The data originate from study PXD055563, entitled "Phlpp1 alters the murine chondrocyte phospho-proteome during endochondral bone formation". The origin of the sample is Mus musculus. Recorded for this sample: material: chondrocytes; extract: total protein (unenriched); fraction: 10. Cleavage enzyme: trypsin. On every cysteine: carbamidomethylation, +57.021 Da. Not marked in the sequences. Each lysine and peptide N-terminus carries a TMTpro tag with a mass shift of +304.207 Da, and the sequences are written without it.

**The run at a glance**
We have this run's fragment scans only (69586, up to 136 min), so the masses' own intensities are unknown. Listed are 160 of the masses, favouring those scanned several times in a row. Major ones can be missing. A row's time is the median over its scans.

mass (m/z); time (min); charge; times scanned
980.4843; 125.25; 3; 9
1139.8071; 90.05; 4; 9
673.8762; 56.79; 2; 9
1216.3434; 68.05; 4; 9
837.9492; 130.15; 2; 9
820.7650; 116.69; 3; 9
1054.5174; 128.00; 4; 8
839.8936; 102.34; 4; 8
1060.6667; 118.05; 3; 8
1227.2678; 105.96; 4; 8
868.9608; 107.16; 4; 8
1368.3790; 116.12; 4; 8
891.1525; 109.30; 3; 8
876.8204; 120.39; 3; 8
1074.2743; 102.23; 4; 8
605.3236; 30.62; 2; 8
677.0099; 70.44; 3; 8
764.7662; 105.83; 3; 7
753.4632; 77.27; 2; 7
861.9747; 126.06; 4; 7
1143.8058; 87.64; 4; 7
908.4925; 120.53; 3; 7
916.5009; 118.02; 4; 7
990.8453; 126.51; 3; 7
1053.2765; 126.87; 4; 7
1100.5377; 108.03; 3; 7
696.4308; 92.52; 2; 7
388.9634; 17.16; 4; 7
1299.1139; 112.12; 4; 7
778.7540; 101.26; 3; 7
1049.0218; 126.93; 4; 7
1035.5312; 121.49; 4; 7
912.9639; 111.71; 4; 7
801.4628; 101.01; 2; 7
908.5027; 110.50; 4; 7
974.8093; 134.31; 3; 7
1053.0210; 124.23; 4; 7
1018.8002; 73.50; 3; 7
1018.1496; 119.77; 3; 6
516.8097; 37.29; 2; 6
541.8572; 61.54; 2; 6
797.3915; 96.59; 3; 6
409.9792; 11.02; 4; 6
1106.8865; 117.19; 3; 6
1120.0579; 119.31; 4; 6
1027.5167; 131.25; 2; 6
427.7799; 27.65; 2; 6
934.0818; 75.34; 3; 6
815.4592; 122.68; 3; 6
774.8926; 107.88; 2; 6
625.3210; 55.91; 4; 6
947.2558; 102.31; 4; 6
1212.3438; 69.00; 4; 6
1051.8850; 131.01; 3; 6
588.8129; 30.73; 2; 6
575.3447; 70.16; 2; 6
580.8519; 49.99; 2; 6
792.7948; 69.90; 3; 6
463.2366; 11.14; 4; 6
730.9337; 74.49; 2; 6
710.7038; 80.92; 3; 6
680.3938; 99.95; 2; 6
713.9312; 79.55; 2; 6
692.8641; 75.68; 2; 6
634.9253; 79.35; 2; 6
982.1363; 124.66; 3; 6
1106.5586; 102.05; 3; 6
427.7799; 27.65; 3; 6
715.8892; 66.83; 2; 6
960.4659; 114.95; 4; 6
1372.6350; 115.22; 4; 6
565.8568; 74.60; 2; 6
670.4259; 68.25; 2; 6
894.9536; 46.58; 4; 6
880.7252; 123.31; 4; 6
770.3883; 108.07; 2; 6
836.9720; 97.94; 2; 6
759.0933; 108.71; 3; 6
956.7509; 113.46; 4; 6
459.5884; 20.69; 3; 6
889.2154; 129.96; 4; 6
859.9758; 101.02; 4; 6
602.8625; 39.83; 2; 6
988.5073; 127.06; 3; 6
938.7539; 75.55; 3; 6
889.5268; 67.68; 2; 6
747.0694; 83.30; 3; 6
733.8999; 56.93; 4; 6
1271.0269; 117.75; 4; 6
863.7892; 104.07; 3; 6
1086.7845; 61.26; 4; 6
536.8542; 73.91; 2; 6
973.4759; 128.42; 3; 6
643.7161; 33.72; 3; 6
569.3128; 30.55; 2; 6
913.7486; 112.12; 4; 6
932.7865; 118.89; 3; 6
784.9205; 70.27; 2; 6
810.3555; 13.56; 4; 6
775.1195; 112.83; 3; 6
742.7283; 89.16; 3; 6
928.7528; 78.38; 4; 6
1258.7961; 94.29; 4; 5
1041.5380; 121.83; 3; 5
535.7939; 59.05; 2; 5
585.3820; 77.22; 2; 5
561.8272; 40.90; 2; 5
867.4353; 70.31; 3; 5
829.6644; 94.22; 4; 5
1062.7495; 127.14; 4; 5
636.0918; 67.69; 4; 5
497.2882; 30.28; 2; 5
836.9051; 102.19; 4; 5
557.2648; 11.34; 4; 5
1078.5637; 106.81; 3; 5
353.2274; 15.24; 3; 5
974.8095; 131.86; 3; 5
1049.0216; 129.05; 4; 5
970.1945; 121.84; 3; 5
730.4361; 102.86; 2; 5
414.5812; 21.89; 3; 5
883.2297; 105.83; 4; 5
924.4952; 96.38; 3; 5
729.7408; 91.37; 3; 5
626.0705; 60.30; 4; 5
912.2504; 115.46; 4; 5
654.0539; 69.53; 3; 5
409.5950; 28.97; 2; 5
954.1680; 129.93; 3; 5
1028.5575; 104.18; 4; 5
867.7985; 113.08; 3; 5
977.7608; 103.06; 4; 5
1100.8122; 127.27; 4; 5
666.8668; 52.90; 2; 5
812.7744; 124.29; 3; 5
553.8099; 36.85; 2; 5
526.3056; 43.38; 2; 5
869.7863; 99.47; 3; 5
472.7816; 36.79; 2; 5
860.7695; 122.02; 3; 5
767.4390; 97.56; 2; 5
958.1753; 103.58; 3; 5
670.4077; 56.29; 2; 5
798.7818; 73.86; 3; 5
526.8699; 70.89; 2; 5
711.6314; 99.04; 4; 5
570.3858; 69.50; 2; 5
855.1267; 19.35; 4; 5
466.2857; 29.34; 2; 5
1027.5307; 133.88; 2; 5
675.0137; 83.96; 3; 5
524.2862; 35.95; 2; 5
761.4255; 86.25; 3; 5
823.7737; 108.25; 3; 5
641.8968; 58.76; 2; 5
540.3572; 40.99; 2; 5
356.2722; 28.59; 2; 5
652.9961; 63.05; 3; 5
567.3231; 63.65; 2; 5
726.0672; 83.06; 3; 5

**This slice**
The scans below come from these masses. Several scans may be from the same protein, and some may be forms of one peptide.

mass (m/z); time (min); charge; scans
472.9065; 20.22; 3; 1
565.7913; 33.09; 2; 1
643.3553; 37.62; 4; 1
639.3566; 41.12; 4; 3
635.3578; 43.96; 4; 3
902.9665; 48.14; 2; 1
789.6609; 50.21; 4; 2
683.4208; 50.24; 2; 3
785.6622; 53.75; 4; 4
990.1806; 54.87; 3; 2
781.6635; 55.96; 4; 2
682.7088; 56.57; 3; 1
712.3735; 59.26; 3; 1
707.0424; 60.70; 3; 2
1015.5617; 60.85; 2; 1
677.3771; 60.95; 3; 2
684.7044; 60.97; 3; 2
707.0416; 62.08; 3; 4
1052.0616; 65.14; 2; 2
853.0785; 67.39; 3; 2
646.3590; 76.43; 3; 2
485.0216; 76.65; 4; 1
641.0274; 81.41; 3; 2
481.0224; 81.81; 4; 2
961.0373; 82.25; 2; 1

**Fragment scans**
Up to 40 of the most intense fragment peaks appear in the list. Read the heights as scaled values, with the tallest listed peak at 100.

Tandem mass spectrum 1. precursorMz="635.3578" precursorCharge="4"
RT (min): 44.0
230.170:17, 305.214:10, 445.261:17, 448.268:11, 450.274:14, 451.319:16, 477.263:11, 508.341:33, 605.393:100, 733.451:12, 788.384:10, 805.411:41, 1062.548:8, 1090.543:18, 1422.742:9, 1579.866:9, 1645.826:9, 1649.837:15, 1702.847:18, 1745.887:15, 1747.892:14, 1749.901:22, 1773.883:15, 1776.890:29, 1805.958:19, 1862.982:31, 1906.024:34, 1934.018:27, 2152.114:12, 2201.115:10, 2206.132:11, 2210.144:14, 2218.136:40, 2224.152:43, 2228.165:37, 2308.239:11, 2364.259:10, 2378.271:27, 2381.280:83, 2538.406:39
Ions assigned: 605.393 y3, 805.411 b5, 2538.406 p, 1906.024 a14, 508.341 y2, 1862.982 b13, 1934.018 b14, 1805.958 b12, 1090.543 b8, 451.319 y1, 733.451 y5, 477.263 b2, 788.384 b5-NH3, 305.214 cleaved tag, 1579.866 b10, 1062.548 a8
Match: GDRGDVGEKGPEGAPGK (confidence 0.99)

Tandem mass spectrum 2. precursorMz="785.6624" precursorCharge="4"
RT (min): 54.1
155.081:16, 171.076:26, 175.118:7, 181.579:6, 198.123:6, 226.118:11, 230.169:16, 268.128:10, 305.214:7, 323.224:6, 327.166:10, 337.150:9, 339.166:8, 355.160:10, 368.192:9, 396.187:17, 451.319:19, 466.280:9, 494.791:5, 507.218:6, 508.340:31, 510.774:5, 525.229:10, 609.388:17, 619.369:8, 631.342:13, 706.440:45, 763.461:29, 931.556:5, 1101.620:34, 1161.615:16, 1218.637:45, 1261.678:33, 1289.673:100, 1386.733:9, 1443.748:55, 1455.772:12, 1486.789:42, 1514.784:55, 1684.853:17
Ions assigned: 1289.673 b11, 1514.784 b14, 1443.748 b13, 1218.637 b10, 706.440 y4, 1486.789 a14, 1101.620 y9, 1261.678 a11, 508.340 y2, 763.461 y5, 171.076 int P[Oxidation]G, 451.319 y1, 396.187 int PGAP[Oxidation]G, 609.388 y3, 1684.853 b16, 155.081 int PG, 1161.615 b9, 1455.772 y13, 226.118 int GAP, 525.229 int P[Oxidation]GPP[Oxidation]GS, 268.128 int P[Oxidation]GP, 327.166 int AGPT, 355.160 int PP[Oxidation]GS, 1386.733 b12, 466.280 y7^2, 339.166 int PGAP[Oxidation], 305.214 cleaved tag, 931.556 y7, 494.791 y8^2
Match: GDRGETGALGAPGAP[Oxidation]GPP[Oxidation]GSP[Oxidation]GPAGPTGK (confidence 0.65); else another sequence or form (confidence 0.35)

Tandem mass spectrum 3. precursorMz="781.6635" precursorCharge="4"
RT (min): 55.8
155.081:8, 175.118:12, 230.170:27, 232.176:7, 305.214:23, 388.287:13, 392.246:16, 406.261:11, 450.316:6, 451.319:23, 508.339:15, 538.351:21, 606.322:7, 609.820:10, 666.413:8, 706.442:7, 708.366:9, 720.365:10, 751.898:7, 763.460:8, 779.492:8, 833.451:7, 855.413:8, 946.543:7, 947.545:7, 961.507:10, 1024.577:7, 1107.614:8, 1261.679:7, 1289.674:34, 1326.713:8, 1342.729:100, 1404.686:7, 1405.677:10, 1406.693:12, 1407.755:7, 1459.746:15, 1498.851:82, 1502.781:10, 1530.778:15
Ions assigned: 1342.729 y12, 1289.674 b11, 451.319 y1, 305.214 cleaved tag, 1459.746 b13, 508.339 y2, 1530.778 b14, 1502.781 a14, 609.820 b10^2, 763.460 y5, 947.545 y7, 706.442 y4, 1261.679 a11
Match: GDRGETGALGAP[Oxidation]GAPGPPGSPGP[Oxidation]AGPTGK (confidence 0.15); else GDRGETGALGAP[Oxidation]GAPGPP[Oxidation]GSPGPAGPTGK (confidence 0.10); else GDRGETGALGAP[Oxidation]GAPGPPGSP[Oxidation]GPAGPTGK (confidence 0.10); else GDRGETGALGAP[Oxidation]GAP[Oxidation]GPPGSPGPAGPTGK (confidence 0.05); else another sequence or form (confidence 0.60)
Too few site-determining ions to place the modification firmly.

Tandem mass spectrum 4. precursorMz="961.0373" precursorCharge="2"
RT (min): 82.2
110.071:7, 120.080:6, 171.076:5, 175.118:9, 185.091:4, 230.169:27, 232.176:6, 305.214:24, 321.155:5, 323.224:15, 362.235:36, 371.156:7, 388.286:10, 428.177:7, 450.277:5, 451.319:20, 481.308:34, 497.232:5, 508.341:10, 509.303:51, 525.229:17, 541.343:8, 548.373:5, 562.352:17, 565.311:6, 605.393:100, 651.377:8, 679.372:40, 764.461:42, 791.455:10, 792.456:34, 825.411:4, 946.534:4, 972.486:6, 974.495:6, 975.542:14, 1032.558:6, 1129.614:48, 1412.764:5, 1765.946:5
Ions assigned: 605.393 y3, 509.303 b2, 1129.614 y9, 764.461 a5, 679.372 b4, 362.235 b1, 792.456 b5, 481.308 a2, 305.214 cleaved tag, 451.319 y1, 525.229 int PGPSGE, 975.542 y7, 791.455 y5, 508.341 y2, 651.377 a4, 371.156 int PSGE, 1032.558 y8, 120.080 immonium F, 565.311 y9^2, 171.076 int P[Oxidation]G, 1412.764 y12, 946.534 b7, 185.091 int PS
Match: GFP[Oxidation]GLPGPSGEPGK (confidence 0.75); else another sequence or form (confidence 0.25)

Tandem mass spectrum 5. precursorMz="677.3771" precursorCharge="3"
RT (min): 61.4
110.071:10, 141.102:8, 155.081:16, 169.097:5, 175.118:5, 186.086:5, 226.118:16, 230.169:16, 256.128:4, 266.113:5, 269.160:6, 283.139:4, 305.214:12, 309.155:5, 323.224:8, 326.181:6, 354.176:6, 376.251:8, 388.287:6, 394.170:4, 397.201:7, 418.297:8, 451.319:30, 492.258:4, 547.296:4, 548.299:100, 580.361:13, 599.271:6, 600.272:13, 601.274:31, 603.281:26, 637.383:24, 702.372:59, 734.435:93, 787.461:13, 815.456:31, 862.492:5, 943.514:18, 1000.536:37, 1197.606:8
Ions assigned: 548.299 b3, 734.435 y4, 702.372 b5, 1000.536 b8, 815.456 b6, 451.319 y1, 637.383 y3, 943.514 b7, 155.081 int PG, 226.118 int GPA, 787.461 y5-H2O, 580.361 y2, 305.214 cleaved tag, 376.251 b1, 141.102 int PA-CO, 354.176 int QGPA, 169.097 int PA, 186.086 int QG, 862.492 y6, 283.139 int QGP
Match: AGDPGLQGPAGAPGEK (confidence 0.99)

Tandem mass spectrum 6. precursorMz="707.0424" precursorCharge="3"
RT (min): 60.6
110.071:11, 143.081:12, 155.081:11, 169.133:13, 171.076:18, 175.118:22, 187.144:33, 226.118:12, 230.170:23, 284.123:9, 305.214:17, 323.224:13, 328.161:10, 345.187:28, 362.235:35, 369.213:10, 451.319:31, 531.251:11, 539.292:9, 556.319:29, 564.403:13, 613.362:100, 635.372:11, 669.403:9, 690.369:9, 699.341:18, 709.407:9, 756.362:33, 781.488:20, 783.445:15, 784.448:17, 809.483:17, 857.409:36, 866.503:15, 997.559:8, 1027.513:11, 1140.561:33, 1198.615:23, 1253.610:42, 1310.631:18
Ions assigned: 613.362 b4, 1253.610 y13, 857.409 y9, 362.235 b1, 1140.561 y12, 756.362 y8, 345.187 y3, 175.118 y1, 781.488 a6, 1310.631 y14, 171.076 int GP[Oxidation], 699.341 y7, 305.214 cleaved tag, 809.483 b6, 866.503 b7, 226.118 int GPA, 143.081 int GP[Oxidation]-CO, 155.081 int PG, 1027.513 y11, 531.251 y5, 369.213 int LTGP, 328.161 y3-NH3, 284.123 int GP[Oxidation]P[Oxidation]
Match: GPPGPVGP[Oxidation]P[Oxidation]GLTGPAGEP[Oxidation]GR (confidence 0.75); else another sequence or form (confidence 0.25)

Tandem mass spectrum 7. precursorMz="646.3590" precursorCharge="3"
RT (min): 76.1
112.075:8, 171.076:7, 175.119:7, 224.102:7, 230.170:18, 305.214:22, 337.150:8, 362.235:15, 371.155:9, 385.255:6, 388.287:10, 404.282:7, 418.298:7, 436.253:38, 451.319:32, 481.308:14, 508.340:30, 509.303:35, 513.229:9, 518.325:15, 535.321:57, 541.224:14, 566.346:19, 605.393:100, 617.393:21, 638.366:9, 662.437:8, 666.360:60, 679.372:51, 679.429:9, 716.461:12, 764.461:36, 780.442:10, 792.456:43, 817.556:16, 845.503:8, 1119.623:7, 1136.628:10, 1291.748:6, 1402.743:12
Ions assigned: 605.393 y3, 679.372 b4, 792.456 b5, 764.461 a5, 509.303 b2, 451.319 y1, 508.340 y2, 305.214 cleaved tag, 362.235 b1, 541.224 int P[Oxidation]GPSGE, 481.308 a2, 371.155 int PSGE
Match: GFP[Oxidation]GLP[Oxidation]GPSGEPGK (confidence 0.70); else another sequence or form (confidence 0.30)

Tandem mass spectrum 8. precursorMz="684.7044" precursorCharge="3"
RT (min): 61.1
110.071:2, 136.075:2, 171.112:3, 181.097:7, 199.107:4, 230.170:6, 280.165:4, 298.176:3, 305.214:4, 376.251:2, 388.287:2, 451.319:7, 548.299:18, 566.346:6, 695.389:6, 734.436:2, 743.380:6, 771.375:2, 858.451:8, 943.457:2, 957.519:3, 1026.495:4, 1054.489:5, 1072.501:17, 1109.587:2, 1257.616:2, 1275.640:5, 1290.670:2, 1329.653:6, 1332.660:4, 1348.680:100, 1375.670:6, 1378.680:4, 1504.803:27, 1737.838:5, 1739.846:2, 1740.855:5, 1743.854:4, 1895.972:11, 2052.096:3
Ions assigned: 1504.803 y13, 548.299 b3, 451.319 y1, 305.214 cleaved tag, 2052.096 p, 376.251 b1, 1109.587 y9
Match: AGDPGLQGPAGAPGEK + a sodium ion in place of a proton (+21.982 Da) (site open) (confidence 0.35); else another sequence or form (confidence 0.65)

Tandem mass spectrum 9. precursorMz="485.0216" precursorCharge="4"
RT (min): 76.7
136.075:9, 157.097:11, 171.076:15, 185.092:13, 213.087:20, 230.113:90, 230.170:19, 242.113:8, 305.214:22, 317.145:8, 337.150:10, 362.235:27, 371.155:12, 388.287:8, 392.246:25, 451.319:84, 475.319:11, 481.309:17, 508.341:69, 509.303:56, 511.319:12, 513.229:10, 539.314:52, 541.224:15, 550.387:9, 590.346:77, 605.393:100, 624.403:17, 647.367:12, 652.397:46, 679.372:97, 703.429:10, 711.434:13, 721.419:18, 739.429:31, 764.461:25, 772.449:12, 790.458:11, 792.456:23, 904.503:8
Ions assigned: 605.393 y3, 679.372 b4, 451.319 y1, 508.341 y2, 509.303 b2, 362.235 b1, 764.461 a5, 792.456 b5, 305.214 cleaved tag, 481.309 a2, 541.224 int P[Oxidation]GPSGE, 171.076 int P[Oxidation]G, 185.092 int PS, 371.155 int PSGE, 157.097 int PS-CO, 242.113 int GPS
Match: GFP[Oxidation]GLP[Oxidation]GPSGEPGK (confidence 0.70); else another sequence or form (confidence 0.30)

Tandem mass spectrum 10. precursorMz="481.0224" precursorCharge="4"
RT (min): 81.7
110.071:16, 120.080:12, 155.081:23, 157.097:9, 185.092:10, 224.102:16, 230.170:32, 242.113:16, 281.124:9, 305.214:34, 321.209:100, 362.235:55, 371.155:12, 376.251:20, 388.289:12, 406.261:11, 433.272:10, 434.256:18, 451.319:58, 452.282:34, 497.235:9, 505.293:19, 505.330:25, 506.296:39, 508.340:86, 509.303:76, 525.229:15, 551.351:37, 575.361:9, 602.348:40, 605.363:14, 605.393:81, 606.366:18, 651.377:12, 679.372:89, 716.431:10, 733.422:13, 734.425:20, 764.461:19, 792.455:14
Ions assigned: 679.372 b4, 508.340 y2, 605.393 y3, 509.303 b2, 451.319 y1, 362.235 b1, 305.214 cleaved tag, 155.081 int PG, 764.461 a5, 224.102 int GPS-H2O, 242.113 int GPS, 525.229 int PGPSGE, 792.455 b5, 371.155 int PSGE, 651.377 a4, 120.080 immonium F, 185.092 int PS, 716.431 y4-H2O, 157.097 int PS-CO
Match: GFP[Oxidation]GLPGPSGEPGK (confidence 0.70); else another sequence or form (confidence 0.30)

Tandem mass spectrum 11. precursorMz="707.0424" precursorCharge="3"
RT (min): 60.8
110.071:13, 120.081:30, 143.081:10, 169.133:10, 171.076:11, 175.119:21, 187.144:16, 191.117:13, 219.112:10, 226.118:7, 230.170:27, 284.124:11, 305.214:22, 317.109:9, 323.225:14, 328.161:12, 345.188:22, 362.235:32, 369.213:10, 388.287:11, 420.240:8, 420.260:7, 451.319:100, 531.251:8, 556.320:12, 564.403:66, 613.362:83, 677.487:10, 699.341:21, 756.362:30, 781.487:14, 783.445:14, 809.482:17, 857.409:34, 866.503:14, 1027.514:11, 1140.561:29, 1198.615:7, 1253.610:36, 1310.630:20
Ions assigned: 613.362 b4, 1253.610 y13, 857.409 y9, 362.235 b1, 756.362 y8, 1140.561 y12, 345.188 y3, 305.214 cleaved tag, 175.119 y1, 699.341 y7, 1310.630 y14, 809.482 b6, 781.487 a6, 866.503 b7, 328.161 y3-NH3, 171.076 int GP[Oxidation], 1027.514 y11, 284.124 int GP[Oxidation]P[Oxidation], 143.081 int GP[Oxidation]-CO, 369.213 int LTGP, 531.251 y5, 226.118 int GPA
Match: GPPGPVGP[Oxidation]P[Oxidation]GLTGPAGEP[Oxidation]GR (confidence 0.75); else another sequence or form (confidence 0.25)

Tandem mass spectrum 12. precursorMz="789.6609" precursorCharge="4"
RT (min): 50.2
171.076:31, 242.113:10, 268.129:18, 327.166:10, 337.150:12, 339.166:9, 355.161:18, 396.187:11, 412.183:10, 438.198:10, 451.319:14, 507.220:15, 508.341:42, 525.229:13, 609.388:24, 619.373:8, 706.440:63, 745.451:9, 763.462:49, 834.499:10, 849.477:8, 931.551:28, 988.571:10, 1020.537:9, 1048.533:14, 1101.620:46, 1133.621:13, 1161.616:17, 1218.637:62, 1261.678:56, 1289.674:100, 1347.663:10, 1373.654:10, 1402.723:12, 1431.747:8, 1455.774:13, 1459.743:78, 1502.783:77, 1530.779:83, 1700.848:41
Ions assigned: 1289.674 b11, 1530.779 b14, 1459.743 b13, 1502.783 a14, 706.440 y4, 1218.637 b10, 1261.678 a11, 763.462 y5, 1101.620 y9, 508.341 y2, 1700.848 b16, 171.076 int P[Oxidation]G, 931.551 y7, 609.388 y3, 355.161 int P[Oxidation]GAP[Oxidation], 268.129 int P[Oxidation]GP, 1161.616 b9, 1048.533 b8, 451.319 y1, 525.229 int P[Oxidation]GPP[Oxidation]GS, 1455.774 y13, 1133.621 a9, 1402.723 b12, 396.187 int P[Oxidation]GPAG, 242.113 int GAP[Oxidation], 438.198 int P[Oxidation]GPP[Oxidation]G, 412.183 int P[Oxidation]GAP[Oxidation]G, 327.166 int AGPT, 988.571 y8, 834.499 y6, 339.166 int AP[Oxidation]GP, 1020.537 a8, 745.451 y5-H2O, 1431.747 a13
Match: GDRGETGALGAP[Oxidation]GAP[Oxidation]GPP[Oxidation]GSP[Oxidation]GPAGPTGK (confidence 0.65); else another sequence or form (confidence 0.35)

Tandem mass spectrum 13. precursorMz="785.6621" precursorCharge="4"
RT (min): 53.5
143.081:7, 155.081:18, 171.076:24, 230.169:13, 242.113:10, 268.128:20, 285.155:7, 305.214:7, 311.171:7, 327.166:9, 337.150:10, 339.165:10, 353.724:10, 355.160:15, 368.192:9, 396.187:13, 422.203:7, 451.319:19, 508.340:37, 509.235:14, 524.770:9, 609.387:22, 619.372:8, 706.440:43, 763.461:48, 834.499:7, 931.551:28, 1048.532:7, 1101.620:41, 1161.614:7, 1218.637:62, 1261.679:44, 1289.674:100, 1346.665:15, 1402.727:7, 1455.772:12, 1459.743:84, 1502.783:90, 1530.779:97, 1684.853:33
Ions assigned: 1289.674 b11, 1530.779 b14, 1502.783 a14, 1459.743 b13, 1218.637 b10, 763.461 y5, 1261.679 a11, 706.440 y4, 1101.620 y9, 508.340 y2, 1684.853 b16, 931.551 y7, 171.076 int P[Oxidation]G, 609.387 y3, 268.128 int GPP[Oxidation], 451.319 y1, 155.081 int PG, 355.160 int PP[Oxidation]GS, 509.235 int PGPP[Oxidation]GS, 396.187 int P[Oxidation]GAPG, 1455.772 y13, 339.165 int P[Oxidation]GAP, 242.113 int GAP[Oxidation], 353.724 y4^2, 327.166 int AGPT, 524.770 b8^2, 1161.614 b9, 834.499 y6, 1402.727 b12, 422.203 int PGPP[Oxidation]G, 143.081 int P[Oxidation]G-CO, 1048.532 b8, 305.214 cleaved tag
Match: GDRGETGALGAP[Oxidation]GAPGPP[Oxidation]GSP[Oxidation]GPAGPTGK (confidence 0.60); else another sequence or form (confidence 0.40)

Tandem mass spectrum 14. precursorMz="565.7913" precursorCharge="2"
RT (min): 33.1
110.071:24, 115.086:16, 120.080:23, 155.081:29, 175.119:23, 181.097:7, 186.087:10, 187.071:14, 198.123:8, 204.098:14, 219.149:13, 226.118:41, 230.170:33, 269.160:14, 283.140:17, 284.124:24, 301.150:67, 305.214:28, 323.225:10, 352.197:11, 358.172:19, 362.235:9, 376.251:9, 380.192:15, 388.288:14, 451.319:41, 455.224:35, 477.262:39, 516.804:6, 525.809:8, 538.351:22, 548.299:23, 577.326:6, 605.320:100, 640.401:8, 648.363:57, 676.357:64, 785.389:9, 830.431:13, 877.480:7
Ions assigned: 605.320 b4, 301.150 y3, 676.357 b5, 648.363 a5, 226.118 int PQ, 477.262 b2, 455.224 y5, 155.081 int PG, 305.214 cleaved tag, 284.124 y3-NH3, 548.299 b3, 358.172 y4, 283.140 y3-H2O, 380.192 int PGPQ, 187.071 y2-NH3, 204.098 y2, 830.431 b7, 186.087 y2-H2O, 362.235 b1, 198.123 int PQ-CO, 577.326 a4
Match: GDAGAPGPQG (confidence 0.99)

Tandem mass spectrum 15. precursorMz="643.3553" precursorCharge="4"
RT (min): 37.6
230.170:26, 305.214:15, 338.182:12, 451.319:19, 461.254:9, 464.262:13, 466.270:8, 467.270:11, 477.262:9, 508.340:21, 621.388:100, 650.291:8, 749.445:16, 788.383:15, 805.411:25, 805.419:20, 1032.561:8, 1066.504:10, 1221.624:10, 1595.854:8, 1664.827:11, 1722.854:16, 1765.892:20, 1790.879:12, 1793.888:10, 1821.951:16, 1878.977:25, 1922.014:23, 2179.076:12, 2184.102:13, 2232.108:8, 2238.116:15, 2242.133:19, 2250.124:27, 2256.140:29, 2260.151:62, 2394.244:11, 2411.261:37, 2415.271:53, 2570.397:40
Ions assigned: no ion series assigned
Match: no confident match

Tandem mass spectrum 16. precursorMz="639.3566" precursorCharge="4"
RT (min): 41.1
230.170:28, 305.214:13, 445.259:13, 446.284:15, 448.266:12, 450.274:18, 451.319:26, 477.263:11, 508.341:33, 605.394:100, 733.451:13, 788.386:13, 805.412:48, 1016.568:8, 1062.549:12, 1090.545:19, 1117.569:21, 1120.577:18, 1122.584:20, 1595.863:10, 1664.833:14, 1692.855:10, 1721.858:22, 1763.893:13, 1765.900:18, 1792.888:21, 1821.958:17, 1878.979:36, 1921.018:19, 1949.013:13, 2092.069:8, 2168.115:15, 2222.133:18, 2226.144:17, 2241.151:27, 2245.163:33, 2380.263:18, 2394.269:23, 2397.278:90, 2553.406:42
Ions assigned: no ion series assigned
Match: unassigned

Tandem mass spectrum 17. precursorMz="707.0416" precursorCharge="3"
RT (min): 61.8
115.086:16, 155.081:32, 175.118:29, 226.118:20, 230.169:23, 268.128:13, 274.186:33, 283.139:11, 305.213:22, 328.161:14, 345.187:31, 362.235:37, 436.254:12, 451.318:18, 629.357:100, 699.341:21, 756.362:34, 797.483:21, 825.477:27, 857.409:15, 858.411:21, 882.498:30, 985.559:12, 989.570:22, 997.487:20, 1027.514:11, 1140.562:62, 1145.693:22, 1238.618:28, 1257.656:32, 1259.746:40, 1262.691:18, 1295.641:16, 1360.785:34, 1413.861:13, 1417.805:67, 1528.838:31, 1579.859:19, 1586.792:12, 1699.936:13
Ions assigned: 629.357 b4, 1140.562 y12, 362.235 b1, 756.362 y8, 155.081 int GP, 345.187 y3, 882.498 b7, 175.118 y1, 825.477 b6, 305.213 cleaved tag, 699.341 y7, 797.483 a6, 226.118 int GPA, 857.409 y9, 328.161 y3-NH3, 268.128 int PP[Oxidation]G, 283.139 int GPAG, 1027.514 y11
Match: GPP[Oxidation]GPVGPP[Oxidation]GLTGPAGEP[Oxidation]GR (confidence 0.70); else another sequence or form (confidence 0.30)

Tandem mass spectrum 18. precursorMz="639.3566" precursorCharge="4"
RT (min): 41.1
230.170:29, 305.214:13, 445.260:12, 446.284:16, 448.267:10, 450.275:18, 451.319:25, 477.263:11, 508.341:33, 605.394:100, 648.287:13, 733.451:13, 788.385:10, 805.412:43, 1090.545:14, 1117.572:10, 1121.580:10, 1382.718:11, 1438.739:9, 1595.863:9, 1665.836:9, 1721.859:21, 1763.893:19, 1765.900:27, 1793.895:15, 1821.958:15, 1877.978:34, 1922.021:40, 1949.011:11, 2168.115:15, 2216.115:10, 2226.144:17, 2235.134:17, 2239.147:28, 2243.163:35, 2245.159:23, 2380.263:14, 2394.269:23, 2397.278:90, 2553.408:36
Against scan 1, this peptide measures about 16.00 Da heavier. The peaks in common include that scan's b2, b5, b8, y1, y2, y3 and y5. Shifted by that mass: that scan's b12 to 1821.958.
Ions assigned: 605.394 y3, 805.412 b5, 508.341 y2, 451.319 y1, 1821.958 b12, 1090.545 b8, 305.214 cleaved tag, 733.451 y5, 477.263 b2, 788.385 b5-NH3
Match: GDRGDVGEKGP[Oxidation]EGAPGK (confidence 0.60); else another sequence or form (confidence 0.40)

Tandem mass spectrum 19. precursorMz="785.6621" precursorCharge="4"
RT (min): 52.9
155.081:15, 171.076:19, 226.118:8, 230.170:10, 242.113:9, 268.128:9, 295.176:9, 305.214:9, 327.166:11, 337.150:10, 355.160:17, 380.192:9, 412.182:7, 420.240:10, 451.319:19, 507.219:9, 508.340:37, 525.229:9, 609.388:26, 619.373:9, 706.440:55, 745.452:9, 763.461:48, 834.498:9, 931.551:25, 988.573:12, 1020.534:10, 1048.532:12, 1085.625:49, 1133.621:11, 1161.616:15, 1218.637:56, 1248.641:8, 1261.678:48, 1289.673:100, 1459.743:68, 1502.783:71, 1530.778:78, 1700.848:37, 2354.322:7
Ions assigned: 1289.673 b11, 1530.778 b14, 1502.783 a14, 1459.743 b13, 1218.637 b10, 706.440 y4, 1085.625 y9, 1261.678 a11, 763.461 y5, 508.340 y2, 1700.848 b16, 609.388 y3, 931.551 y7, 171.076 int P[Oxidation]G, 451.319 y1, 355.160 int P[Oxidation]GAP[Oxidation], 1161.616 b9, 155.081 int GP, 988.573 y8, 1048.532 b8, 1133.621 a9, 327.166 int AGPT, 1020.534 a8, 268.128 int P[Oxidation]GP, 242.113 int GAP[Oxidation], 305.214 cleaved tag, 525.229 int P[Oxidation]GPP[Oxidation]GS, 834.498 y6, 380.192 int PGPAG, 745.452 y5-H2O, 226.118 int GPA, 412.182 int P[Oxidation]GAP[Oxidation]G
Match: GDRGETGALGAP[Oxidation]GAP[Oxidation]GPP[Oxidation]GSPGPAGPTGK (confidence 0.65); else another sequence or form (confidence 0.35)

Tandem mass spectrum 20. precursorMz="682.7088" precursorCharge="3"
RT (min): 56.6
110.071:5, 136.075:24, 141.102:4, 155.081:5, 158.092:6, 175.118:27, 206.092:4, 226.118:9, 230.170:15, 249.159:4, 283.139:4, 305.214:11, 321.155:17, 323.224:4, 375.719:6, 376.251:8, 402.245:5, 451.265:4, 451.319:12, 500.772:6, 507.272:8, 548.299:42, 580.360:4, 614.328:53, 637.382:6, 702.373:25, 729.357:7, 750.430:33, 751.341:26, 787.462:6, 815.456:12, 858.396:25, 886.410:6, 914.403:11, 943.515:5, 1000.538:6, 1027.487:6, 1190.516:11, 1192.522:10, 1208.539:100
Against scan 5, the neutral mass is about 16.00 Da heavier. Shared peaks include scan 5's b3, b5, b6, b7, b8, y1, y2 and y3. Shifted by that mass: scan 5's y4 to 750.430.
Ions assigned: 548.299 b3, 750.430 y4, 702.373 b5, 451.319 y1, 815.456 b6, 305.214 cleaved tag, 226.118 int GPA, 376.251 b1, 637.382 y3, 787.462 a6, 375.719 y4^2, 1000.538 b8, 943.515 b7, 283.139 int QGP, 580.360 y2
Match: AGDPGLQGPAGAP[Oxidation]GEK (confidence 0.90)

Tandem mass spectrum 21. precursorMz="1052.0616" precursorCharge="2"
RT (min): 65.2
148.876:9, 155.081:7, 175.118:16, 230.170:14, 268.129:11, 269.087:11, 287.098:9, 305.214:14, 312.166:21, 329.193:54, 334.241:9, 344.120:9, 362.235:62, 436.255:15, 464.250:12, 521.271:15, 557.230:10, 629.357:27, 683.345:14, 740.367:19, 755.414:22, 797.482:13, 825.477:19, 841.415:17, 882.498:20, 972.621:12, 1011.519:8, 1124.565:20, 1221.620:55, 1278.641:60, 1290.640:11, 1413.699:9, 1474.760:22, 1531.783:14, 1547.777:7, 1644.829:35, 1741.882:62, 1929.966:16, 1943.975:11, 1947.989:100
Ions assigned: 1741.882 y19, 362.235 b1, 1278.641 y14, 1221.620 y13, 329.193 y3, 1644.829 y18, 629.357 b4, 1474.760 y16, 312.166 y3-NH3, 1124.565 y12, 882.498 b7, 740.367 y8, 825.477 b6, 841.415 y9, 175.118 y1, 521.271 int PP[Oxidation]GPVG, 683.345 y7, 1531.783 y17, 305.214 cleaved tag, 797.482 a6, 464.250 int PP[Oxidation]GPV, 268.129 int PP[Oxidation]G, 334.241 a1, 1011.519 y11, 155.081 int GP
Match: GPP[Oxidation]GPVGPP[Oxidation]GLTGPAGEPGR (confidence 0.70); else another sequence or form (confidence 0.30)

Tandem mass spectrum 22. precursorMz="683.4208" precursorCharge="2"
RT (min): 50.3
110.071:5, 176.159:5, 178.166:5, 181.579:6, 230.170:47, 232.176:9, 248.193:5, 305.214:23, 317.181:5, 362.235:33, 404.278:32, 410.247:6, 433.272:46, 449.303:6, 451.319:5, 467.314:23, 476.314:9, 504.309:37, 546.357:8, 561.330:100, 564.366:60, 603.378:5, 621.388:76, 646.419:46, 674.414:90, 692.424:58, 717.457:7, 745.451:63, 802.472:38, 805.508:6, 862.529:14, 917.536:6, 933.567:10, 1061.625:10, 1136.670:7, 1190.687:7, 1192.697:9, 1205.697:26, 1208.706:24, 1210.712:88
Ions assigned: 561.330 b4, 674.414 b5, 621.388 y3, 745.451 b6, 564.366 y2, 692.424 y4, 646.419 a5, 433.272 b2, 802.472 b7, 504.309 b3, 362.235 b1, 305.214 cleaved tag, 862.529 y6, 933.567 y7, 476.314 a3, 546.357 y2-H2O, 717.457 a6, 805.508 y5, 603.378 y3-H2O, 451.319 y1
Match: GAAGIAGP[Oxidation]K (confidence 0.90)

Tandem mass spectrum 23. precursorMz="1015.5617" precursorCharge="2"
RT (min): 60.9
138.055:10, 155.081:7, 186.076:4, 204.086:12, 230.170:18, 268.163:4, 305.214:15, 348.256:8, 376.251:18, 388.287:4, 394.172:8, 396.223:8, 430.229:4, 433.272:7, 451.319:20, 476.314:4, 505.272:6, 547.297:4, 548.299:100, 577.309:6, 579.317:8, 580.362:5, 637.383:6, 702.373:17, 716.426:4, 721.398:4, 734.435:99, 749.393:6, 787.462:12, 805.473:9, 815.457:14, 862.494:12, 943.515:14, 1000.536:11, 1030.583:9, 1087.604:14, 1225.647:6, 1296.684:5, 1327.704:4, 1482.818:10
The same neutral mass as scan 5, at another charge. Shared peaks include that scan's b6, b7, b8, y1, y2, y3, y4 and y6.
Ions assigned: 548.299 b3, 734.435 y4, 451.319 y1, 376.251 b1, 702.373 b5, 305.214 cleaved tag, 943.515 b7, 815.457 b6, 1087.604 y9, 787.462 y5-H2O, 862.494 y6, 1000.536 b8, 1482.818 y13, 1030.583 y8, 805.473 y5, 348.256 a1, 396.223 int PGLQ, 433.272 b2, 155.081 int PG, 637.383 y3, 1225.647 b11, 1296.684 b12, 580.362 y2, 268.163 int PGL, 716.426 y4-H2O
Match: AGDPGLQGPAGAPGEK (confidence 0.99)

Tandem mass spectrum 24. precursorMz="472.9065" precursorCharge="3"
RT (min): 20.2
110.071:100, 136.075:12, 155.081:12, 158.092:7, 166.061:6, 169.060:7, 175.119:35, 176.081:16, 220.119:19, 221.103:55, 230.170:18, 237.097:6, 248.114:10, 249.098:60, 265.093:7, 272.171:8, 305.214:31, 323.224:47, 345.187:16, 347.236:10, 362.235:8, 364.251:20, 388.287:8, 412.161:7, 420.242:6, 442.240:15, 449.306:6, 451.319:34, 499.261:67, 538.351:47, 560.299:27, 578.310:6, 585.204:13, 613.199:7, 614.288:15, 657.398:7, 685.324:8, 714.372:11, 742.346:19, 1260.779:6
Ions assigned: 499.261 y5, 175.119 y1, 305.214 cleaved tag, 560.299 b3-H2O, 742.346 y8, 345.187 y3, 614.288 y6, 442.240 y4, 714.372 b5-H2O, 685.324 y7, 158.092 y1-NH3, 578.310 b3
Match: EGSPGADGPP[Oxidation]GR (confidence 0.75); else another sequence or form (confidence 0.25)

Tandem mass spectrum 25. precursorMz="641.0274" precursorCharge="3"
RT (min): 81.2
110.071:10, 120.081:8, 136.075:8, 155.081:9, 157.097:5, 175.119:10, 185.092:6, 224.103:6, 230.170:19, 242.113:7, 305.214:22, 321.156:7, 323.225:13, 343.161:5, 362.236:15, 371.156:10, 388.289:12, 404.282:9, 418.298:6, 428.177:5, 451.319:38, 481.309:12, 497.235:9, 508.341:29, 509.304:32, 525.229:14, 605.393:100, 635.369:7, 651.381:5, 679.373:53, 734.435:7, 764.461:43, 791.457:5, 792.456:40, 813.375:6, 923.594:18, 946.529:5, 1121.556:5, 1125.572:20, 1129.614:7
Ions assigned: 605.393 y3, 679.373 b4, 764.461 a5, 792.456 b5, 451.319 y1, 509.304 b2, 508.341 y2, 305.214 cleaved tag, 362.236 b1, 525.229 int PGPSGE, 481.309 a2, 371.156 int PSGE, 155.081 int PG, 120.081 immonium F, 734.435 y4, 242.113 int GPS, 1129.614 y9, 224.103 int GPS-H2O, 185.092 int PS, 791.457 y5, 651.381 a4, 946.529 b7, 157.097 int PS-CO
Match: GFP[Oxidation]GLPGPSGEPGK (confidence 0.75); else another sequence or form (confidence 0.25)

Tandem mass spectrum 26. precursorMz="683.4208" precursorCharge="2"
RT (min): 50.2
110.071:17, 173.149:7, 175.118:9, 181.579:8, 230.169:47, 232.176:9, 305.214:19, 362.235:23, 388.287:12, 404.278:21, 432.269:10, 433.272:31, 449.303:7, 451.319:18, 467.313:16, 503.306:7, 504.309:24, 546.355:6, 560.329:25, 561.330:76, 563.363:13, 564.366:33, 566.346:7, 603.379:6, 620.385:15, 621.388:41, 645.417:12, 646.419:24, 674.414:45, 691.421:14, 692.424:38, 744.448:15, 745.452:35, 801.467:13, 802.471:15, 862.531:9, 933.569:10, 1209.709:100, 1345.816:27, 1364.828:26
The same precursor as scan 22 and at about the same time. The peaks in common include scan 22's b6, b7, y1, y2, y3, y4, y6 and y7.
Ions assigned: 561.330 b4, 674.414 b5, 621.388 y3, 692.424 y4, 745.452 b6, 564.366 y2, 433.272 b2, 646.419 a5, 504.309 b3, 362.235 b1, 305.214 cleaved tag, 451.319 y1, 802.471 b7, 933.569 y7, 862.531 y6, 603.379 y3-H2O, 546.355 y2-H2O
Match: GAAGIAGP[Oxidation]K (confidence 0.90)

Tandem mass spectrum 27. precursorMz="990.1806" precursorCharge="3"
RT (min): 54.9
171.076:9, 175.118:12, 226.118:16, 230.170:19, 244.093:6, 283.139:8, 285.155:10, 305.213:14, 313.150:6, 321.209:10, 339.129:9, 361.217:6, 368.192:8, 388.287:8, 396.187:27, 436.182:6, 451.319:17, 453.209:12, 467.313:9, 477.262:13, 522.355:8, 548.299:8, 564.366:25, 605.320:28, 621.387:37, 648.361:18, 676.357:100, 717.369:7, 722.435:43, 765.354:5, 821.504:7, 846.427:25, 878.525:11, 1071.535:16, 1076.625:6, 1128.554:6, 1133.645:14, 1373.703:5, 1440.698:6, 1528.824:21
Relative to scan 14, the neutral mass is about 1837.95 Da heavier. The peaks in common include that scan's b2, b3, b4 and b5.
Ions assigned: 676.357 b5, 722.435 y4, 621.387 y3, 605.320 b4, 396.187 int P[Oxidation]GPQ, 564.366 y2, 846.427 b7, 1528.824 y13, 648.361 a5, 451.319 y1, 1071.535 b9, 226.118 int PQ, 305.213 cleaved tag, 1133.645 y9, 477.262 b2, 453.209 int P[Oxidation]GPQG, 878.525 y6, 171.076 int P[Oxidation]G, 548.299 b3, 283.139 int GPQ, 821.504 y5, 313.150 int AGAP[Oxidation], 1128.554 b10, 1076.625 y8, 244.093 int DAG, 1440.698 b14
Match: GDAGAP[Oxidation]GPQGPSGAP[Oxidation]GPQGPTGVTGP[Oxidation]K (confidence 0.70); else another sequence or form (confidence 0.30)

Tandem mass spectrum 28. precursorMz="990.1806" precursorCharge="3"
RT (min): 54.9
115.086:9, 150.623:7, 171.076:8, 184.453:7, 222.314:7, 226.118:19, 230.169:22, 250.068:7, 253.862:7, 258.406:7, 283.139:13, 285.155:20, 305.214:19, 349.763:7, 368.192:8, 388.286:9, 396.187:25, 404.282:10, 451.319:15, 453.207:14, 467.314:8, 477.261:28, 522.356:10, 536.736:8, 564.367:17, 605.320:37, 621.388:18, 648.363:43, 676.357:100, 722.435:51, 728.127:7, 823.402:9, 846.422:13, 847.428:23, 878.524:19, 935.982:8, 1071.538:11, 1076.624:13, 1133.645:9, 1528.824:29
Against scan 14, this peptide measures about 1837.95 Da heavier. Recurring here: that scan's b2, b4 and b5.
Ions assigned: 676.357 b5, 722.435 y4, 648.363 a5, 605.320 b4, 1528.824 y13, 477.261 b2, 396.187 int P[Oxidation]GPQ, 226.118 int PQ, 305.214 cleaved tag, 878.524 y6, 621.388 y3, 564.367 y2, 451.319 y1, 453.207 int P[Oxidation]GPQG, 846.422 b7, 283.139 int GPQ, 1076.624 y8, 1071.538 b9, 1133.645 y9, 171.076 int P[Oxidation]G
Match: GDAGAP[Oxidation]GPQGPSGAP[Oxidation]GPQGPTGVTGP[Oxidation]K (confidence 0.65); else another sequence or form (confidence 0.35)

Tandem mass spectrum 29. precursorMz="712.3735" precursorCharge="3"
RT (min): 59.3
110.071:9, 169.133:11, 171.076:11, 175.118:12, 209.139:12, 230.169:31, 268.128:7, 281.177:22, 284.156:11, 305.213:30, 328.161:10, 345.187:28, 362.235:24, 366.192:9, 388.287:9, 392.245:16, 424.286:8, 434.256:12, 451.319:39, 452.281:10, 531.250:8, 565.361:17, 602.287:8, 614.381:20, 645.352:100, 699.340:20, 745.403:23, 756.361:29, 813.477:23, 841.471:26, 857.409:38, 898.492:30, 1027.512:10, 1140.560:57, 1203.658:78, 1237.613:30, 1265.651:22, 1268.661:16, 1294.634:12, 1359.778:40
Ions assigned: 645.352 b4, 1140.560 y12, 857.409 y9, 1237.613 y13, 898.492 b7, 305.213 cleaved tag, 756.361 y8, 345.187 y3, 841.471 b6, 362.235 b1, 813.477 a6, 699.340 y7, 1294.634 y14, 175.118 y1, 171.076 int P[Oxidation]G, 328.161 y3-NH3, 1027.512 y11, 602.287 y6, 531.250 y5, 268.128 int P[Oxidation]GP
Match: GP[Oxidation]P[Oxidation]GPVGPP[Oxidation]GLTGPAGEP[Oxidation]GR (confidence 0.70); else another sequence or form (confidence 0.30)

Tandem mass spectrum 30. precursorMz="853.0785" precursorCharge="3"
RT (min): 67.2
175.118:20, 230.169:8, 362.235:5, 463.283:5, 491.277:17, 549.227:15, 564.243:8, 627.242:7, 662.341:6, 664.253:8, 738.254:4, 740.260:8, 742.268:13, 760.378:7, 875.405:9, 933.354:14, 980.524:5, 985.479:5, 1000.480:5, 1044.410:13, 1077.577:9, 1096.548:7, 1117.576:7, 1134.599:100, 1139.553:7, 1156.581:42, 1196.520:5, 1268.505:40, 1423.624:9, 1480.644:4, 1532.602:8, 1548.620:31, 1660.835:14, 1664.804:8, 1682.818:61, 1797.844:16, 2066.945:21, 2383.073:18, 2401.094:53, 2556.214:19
Ions assigned: 1134.599 y12, 1682.818 y18, 2066.945 y22, 175.118 y1, 491.277 b2, 1797.844 y19, 549.227 int PSGLD[Cation:Na]G, 875.405 b6, 1423.624 b12, 1077.577 y11, 1664.804 y18-H2O, 760.378 b5, 1117.576 y12-NH3, 463.283 a2, 362.235 b1, 980.524 y10, 1480.644 b13
Match: GEPGDDGPSGLDGPPGPQGLAGQR plus a sodium ion in place of a proton (+21.982 Da), site not determined (confidence 0.40); else another sequence or form (confidence 0.60)

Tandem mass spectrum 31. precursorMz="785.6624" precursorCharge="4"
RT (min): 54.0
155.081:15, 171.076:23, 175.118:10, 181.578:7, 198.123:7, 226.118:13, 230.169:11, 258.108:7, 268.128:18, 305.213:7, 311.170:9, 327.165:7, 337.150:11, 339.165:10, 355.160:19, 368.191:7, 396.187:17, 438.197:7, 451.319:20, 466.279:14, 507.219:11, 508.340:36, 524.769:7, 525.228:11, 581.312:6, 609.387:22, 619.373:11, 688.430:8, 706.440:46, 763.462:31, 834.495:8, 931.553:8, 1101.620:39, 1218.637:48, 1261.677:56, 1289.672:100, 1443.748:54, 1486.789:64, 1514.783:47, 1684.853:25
Ions assigned: 1289.672 b11, 1486.789 a14, 1261.677 a11, 1443.748 b13, 1218.637 b10, 1514.783 b14, 706.440 y4, 1101.620 y9, 508.340 y2, 763.462 y5, 1684.853 b16, 171.076 int P[Oxidation]G, 609.387 y3, 451.319 y1, 355.160 int PP[Oxidation]GS, 268.128 int P[Oxidation]GP, 396.187 int PGAP[Oxidation]G, 155.081 int PG, 466.279 y7^2, 226.118 int GAP, 525.228 int P[Oxidation]GPP[Oxidation]GS, 339.165 int PGAP[Oxidation], 688.430 y4-H2O, 931.553 y7, 834.495 y6, 438.197 int P[Oxidation]GPP[Oxidation]G, 305.213 cleaved tag, 327.165 int AGPT, 524.769 b8^2, 258.108 int P[Oxidation]GS, 581.312 b9^2
Match: GDRGETGALGAPGAP[Oxidation]GPP[Oxidation]GSP[Oxidation]GPAGPTGK (confidence 0.60); else GDRGETGALGAP[Oxidation]GAPGPP[Oxidation]GSP[Oxidation]GPAGPTGK (confidence 0.05); else another sequence or form (confidence 0.35)
Too few site-determining ions to place the modification firmly.

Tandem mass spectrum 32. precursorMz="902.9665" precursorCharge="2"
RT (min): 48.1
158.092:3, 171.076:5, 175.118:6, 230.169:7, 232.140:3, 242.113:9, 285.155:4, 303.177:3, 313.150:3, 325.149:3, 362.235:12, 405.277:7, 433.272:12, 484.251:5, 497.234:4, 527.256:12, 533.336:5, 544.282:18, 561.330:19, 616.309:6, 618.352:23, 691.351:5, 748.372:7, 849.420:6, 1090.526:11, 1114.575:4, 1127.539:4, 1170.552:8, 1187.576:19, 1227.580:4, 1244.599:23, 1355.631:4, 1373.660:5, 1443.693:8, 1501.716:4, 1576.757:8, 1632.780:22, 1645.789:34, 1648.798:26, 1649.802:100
Ions assigned: 1244.599 y14, 618.352 b4, 561.330 b3, 1187.576 y13, 544.282 y6, 362.235 b1, 527.256 y6-NH3, 433.272 b2, 1090.526 y12, 242.113 int P[Oxidation]GA, 1443.693 y16, 1170.552 y13-NH3, 748.372 y8, 405.277 a2, 849.420 y9, 175.118 y1, 171.076 int P[Oxidation]G, 691.351 y7, 533.336 a3, 1355.631 y15-NH3, 1227.580 y14-NH3, 1114.575 b10, 497.234 int PP[Oxidation]GATG, 158.092 y1-NH3, 325.149 int GPP[Oxidation]G, 303.177 y3, 232.140 y2, 313.150 int P[Oxidation]GAA
Match: GAQGPP[Oxidation]GATGFP[Oxidation]GAAGR (confidence 0.70); else another sequence or form (confidence 0.30)

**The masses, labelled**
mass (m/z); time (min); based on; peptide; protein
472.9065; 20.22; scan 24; EGSPGADGPP[Oxidation]GR (uncertain); Col2a1, if the peptide is right
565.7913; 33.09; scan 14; GDAGAPGPQG; Col2a1
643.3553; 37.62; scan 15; not assigned; -
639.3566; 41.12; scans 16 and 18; GDRGDVGEKGP[Oxidation]EGAPGK (uncertain); Col2a1, if the peptide is right
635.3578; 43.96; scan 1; GDRGDVGEKGPEGAPGK; Col2a1
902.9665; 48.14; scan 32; GAQGPP[Oxidation]GATGFP[Oxidation]GAAGR (uncertain); Col2a1, if the peptide is right
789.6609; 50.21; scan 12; GDRGETGALGAP[Oxidation]GAP[Oxidation]GPP[Oxidation]GSP[Oxidation]GPAGPTGK (uncertain); Col2a1, if the peptide is right
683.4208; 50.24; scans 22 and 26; GAAGIAGP[Oxidation]K; Col2a1
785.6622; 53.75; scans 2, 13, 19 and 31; GDRGETGALGAP[Oxidation]GAP[Oxidation]GPP[Oxidation]GSPGPAGPTGK (uncertain); Col2a1, if the peptide is right
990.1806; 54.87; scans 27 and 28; GDAGAP[Oxidation]GPQGPSGAP[Oxidation]GPQGPTGVTGP[Oxidation]K (uncertain); Col2a1, if the peptide is right
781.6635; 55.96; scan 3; GDRGETGALGAP[Oxidation]GAPGPPGSPGP[Oxidation]AGPTGK (only a guess); Col2a1, if the peptide is right
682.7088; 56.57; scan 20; AGDPGLQGPAGAP[Oxidation]GEK; Col2a1
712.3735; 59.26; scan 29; GP[Oxidation]P[Oxidation]GPVGPP[Oxidation]GLTGPAGEP[Oxidation]GR (uncertain); Col2a1, if the peptide is right
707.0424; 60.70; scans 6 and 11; GPPGPVGP[Oxidation]P[Oxidation]GLTGPAGEP[Oxidation]GR (uncertain); Col2a1, if the peptide is right
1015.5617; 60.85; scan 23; AGDPGLQGPAGAPGEK; Col2a1
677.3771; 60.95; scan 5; AGDPGLQGPAGAPGEK; Col2a1
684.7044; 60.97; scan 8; AGDPGLQGPAGAPGEK, carrying a sodium ion in place of a proton (+21.982 Da) at an undetermined site (only a guess); Col2a1, if the peptide is right
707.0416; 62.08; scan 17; GPP[Oxidation]GPVGPP[Oxidation]GLTGPAGEP[Oxidation]GR (uncertain); Col2a1, if the peptide is right
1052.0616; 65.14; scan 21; GPP[Oxidation]GPVGPP[Oxidation]GLTGPAGEPGR (uncertain); Col2a1, if the peptide is right
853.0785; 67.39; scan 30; GEPGDDGPSGLDGPPGPQGLAGQR plus a sodium ion in place of a proton (+21.982 Da), site not determined (only a guess); Col2a1, if the peptide is right
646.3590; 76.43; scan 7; GFP[Oxidation]GLP[Oxidation]GPSGEPGK (uncertain); Col2a1 (or a close relative), if the peptide is right
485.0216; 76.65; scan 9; GFP[Oxidation]GLP[Oxidation]GPSGEPGK (uncertain); Col2a1 (or a close relative), if the peptide is right
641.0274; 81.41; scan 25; GFP[Oxidation]GLPGPSGEPGK (uncertain); Col2a1 (or a close relative), if the peptide is right
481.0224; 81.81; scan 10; GFP[Oxidation]GLPGPSGEPGK (uncertain); Col2a1 (or a close relative), if the peptide is right
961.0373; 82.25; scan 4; GFP[Oxidation]GLPGPSGEPGK (uncertain); Col2a1 (or a close relative), if the peptide is right

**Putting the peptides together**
- Scans 1, 5, 14, 20, 22, 23 and 26: 4 peptides of Collagen alpha-1(II) chain (Col2a1, P28481). These scans cover residues 756-781, 858-867 and 941-956 of its 1487 residues. Scans 2, 3, 4, 6, 7, 8, 9, 10, 11, 12, 13, 17, 18, 19, 21, 24, 25, 27, 28, 29, 30, 31 and 32 may belong here too.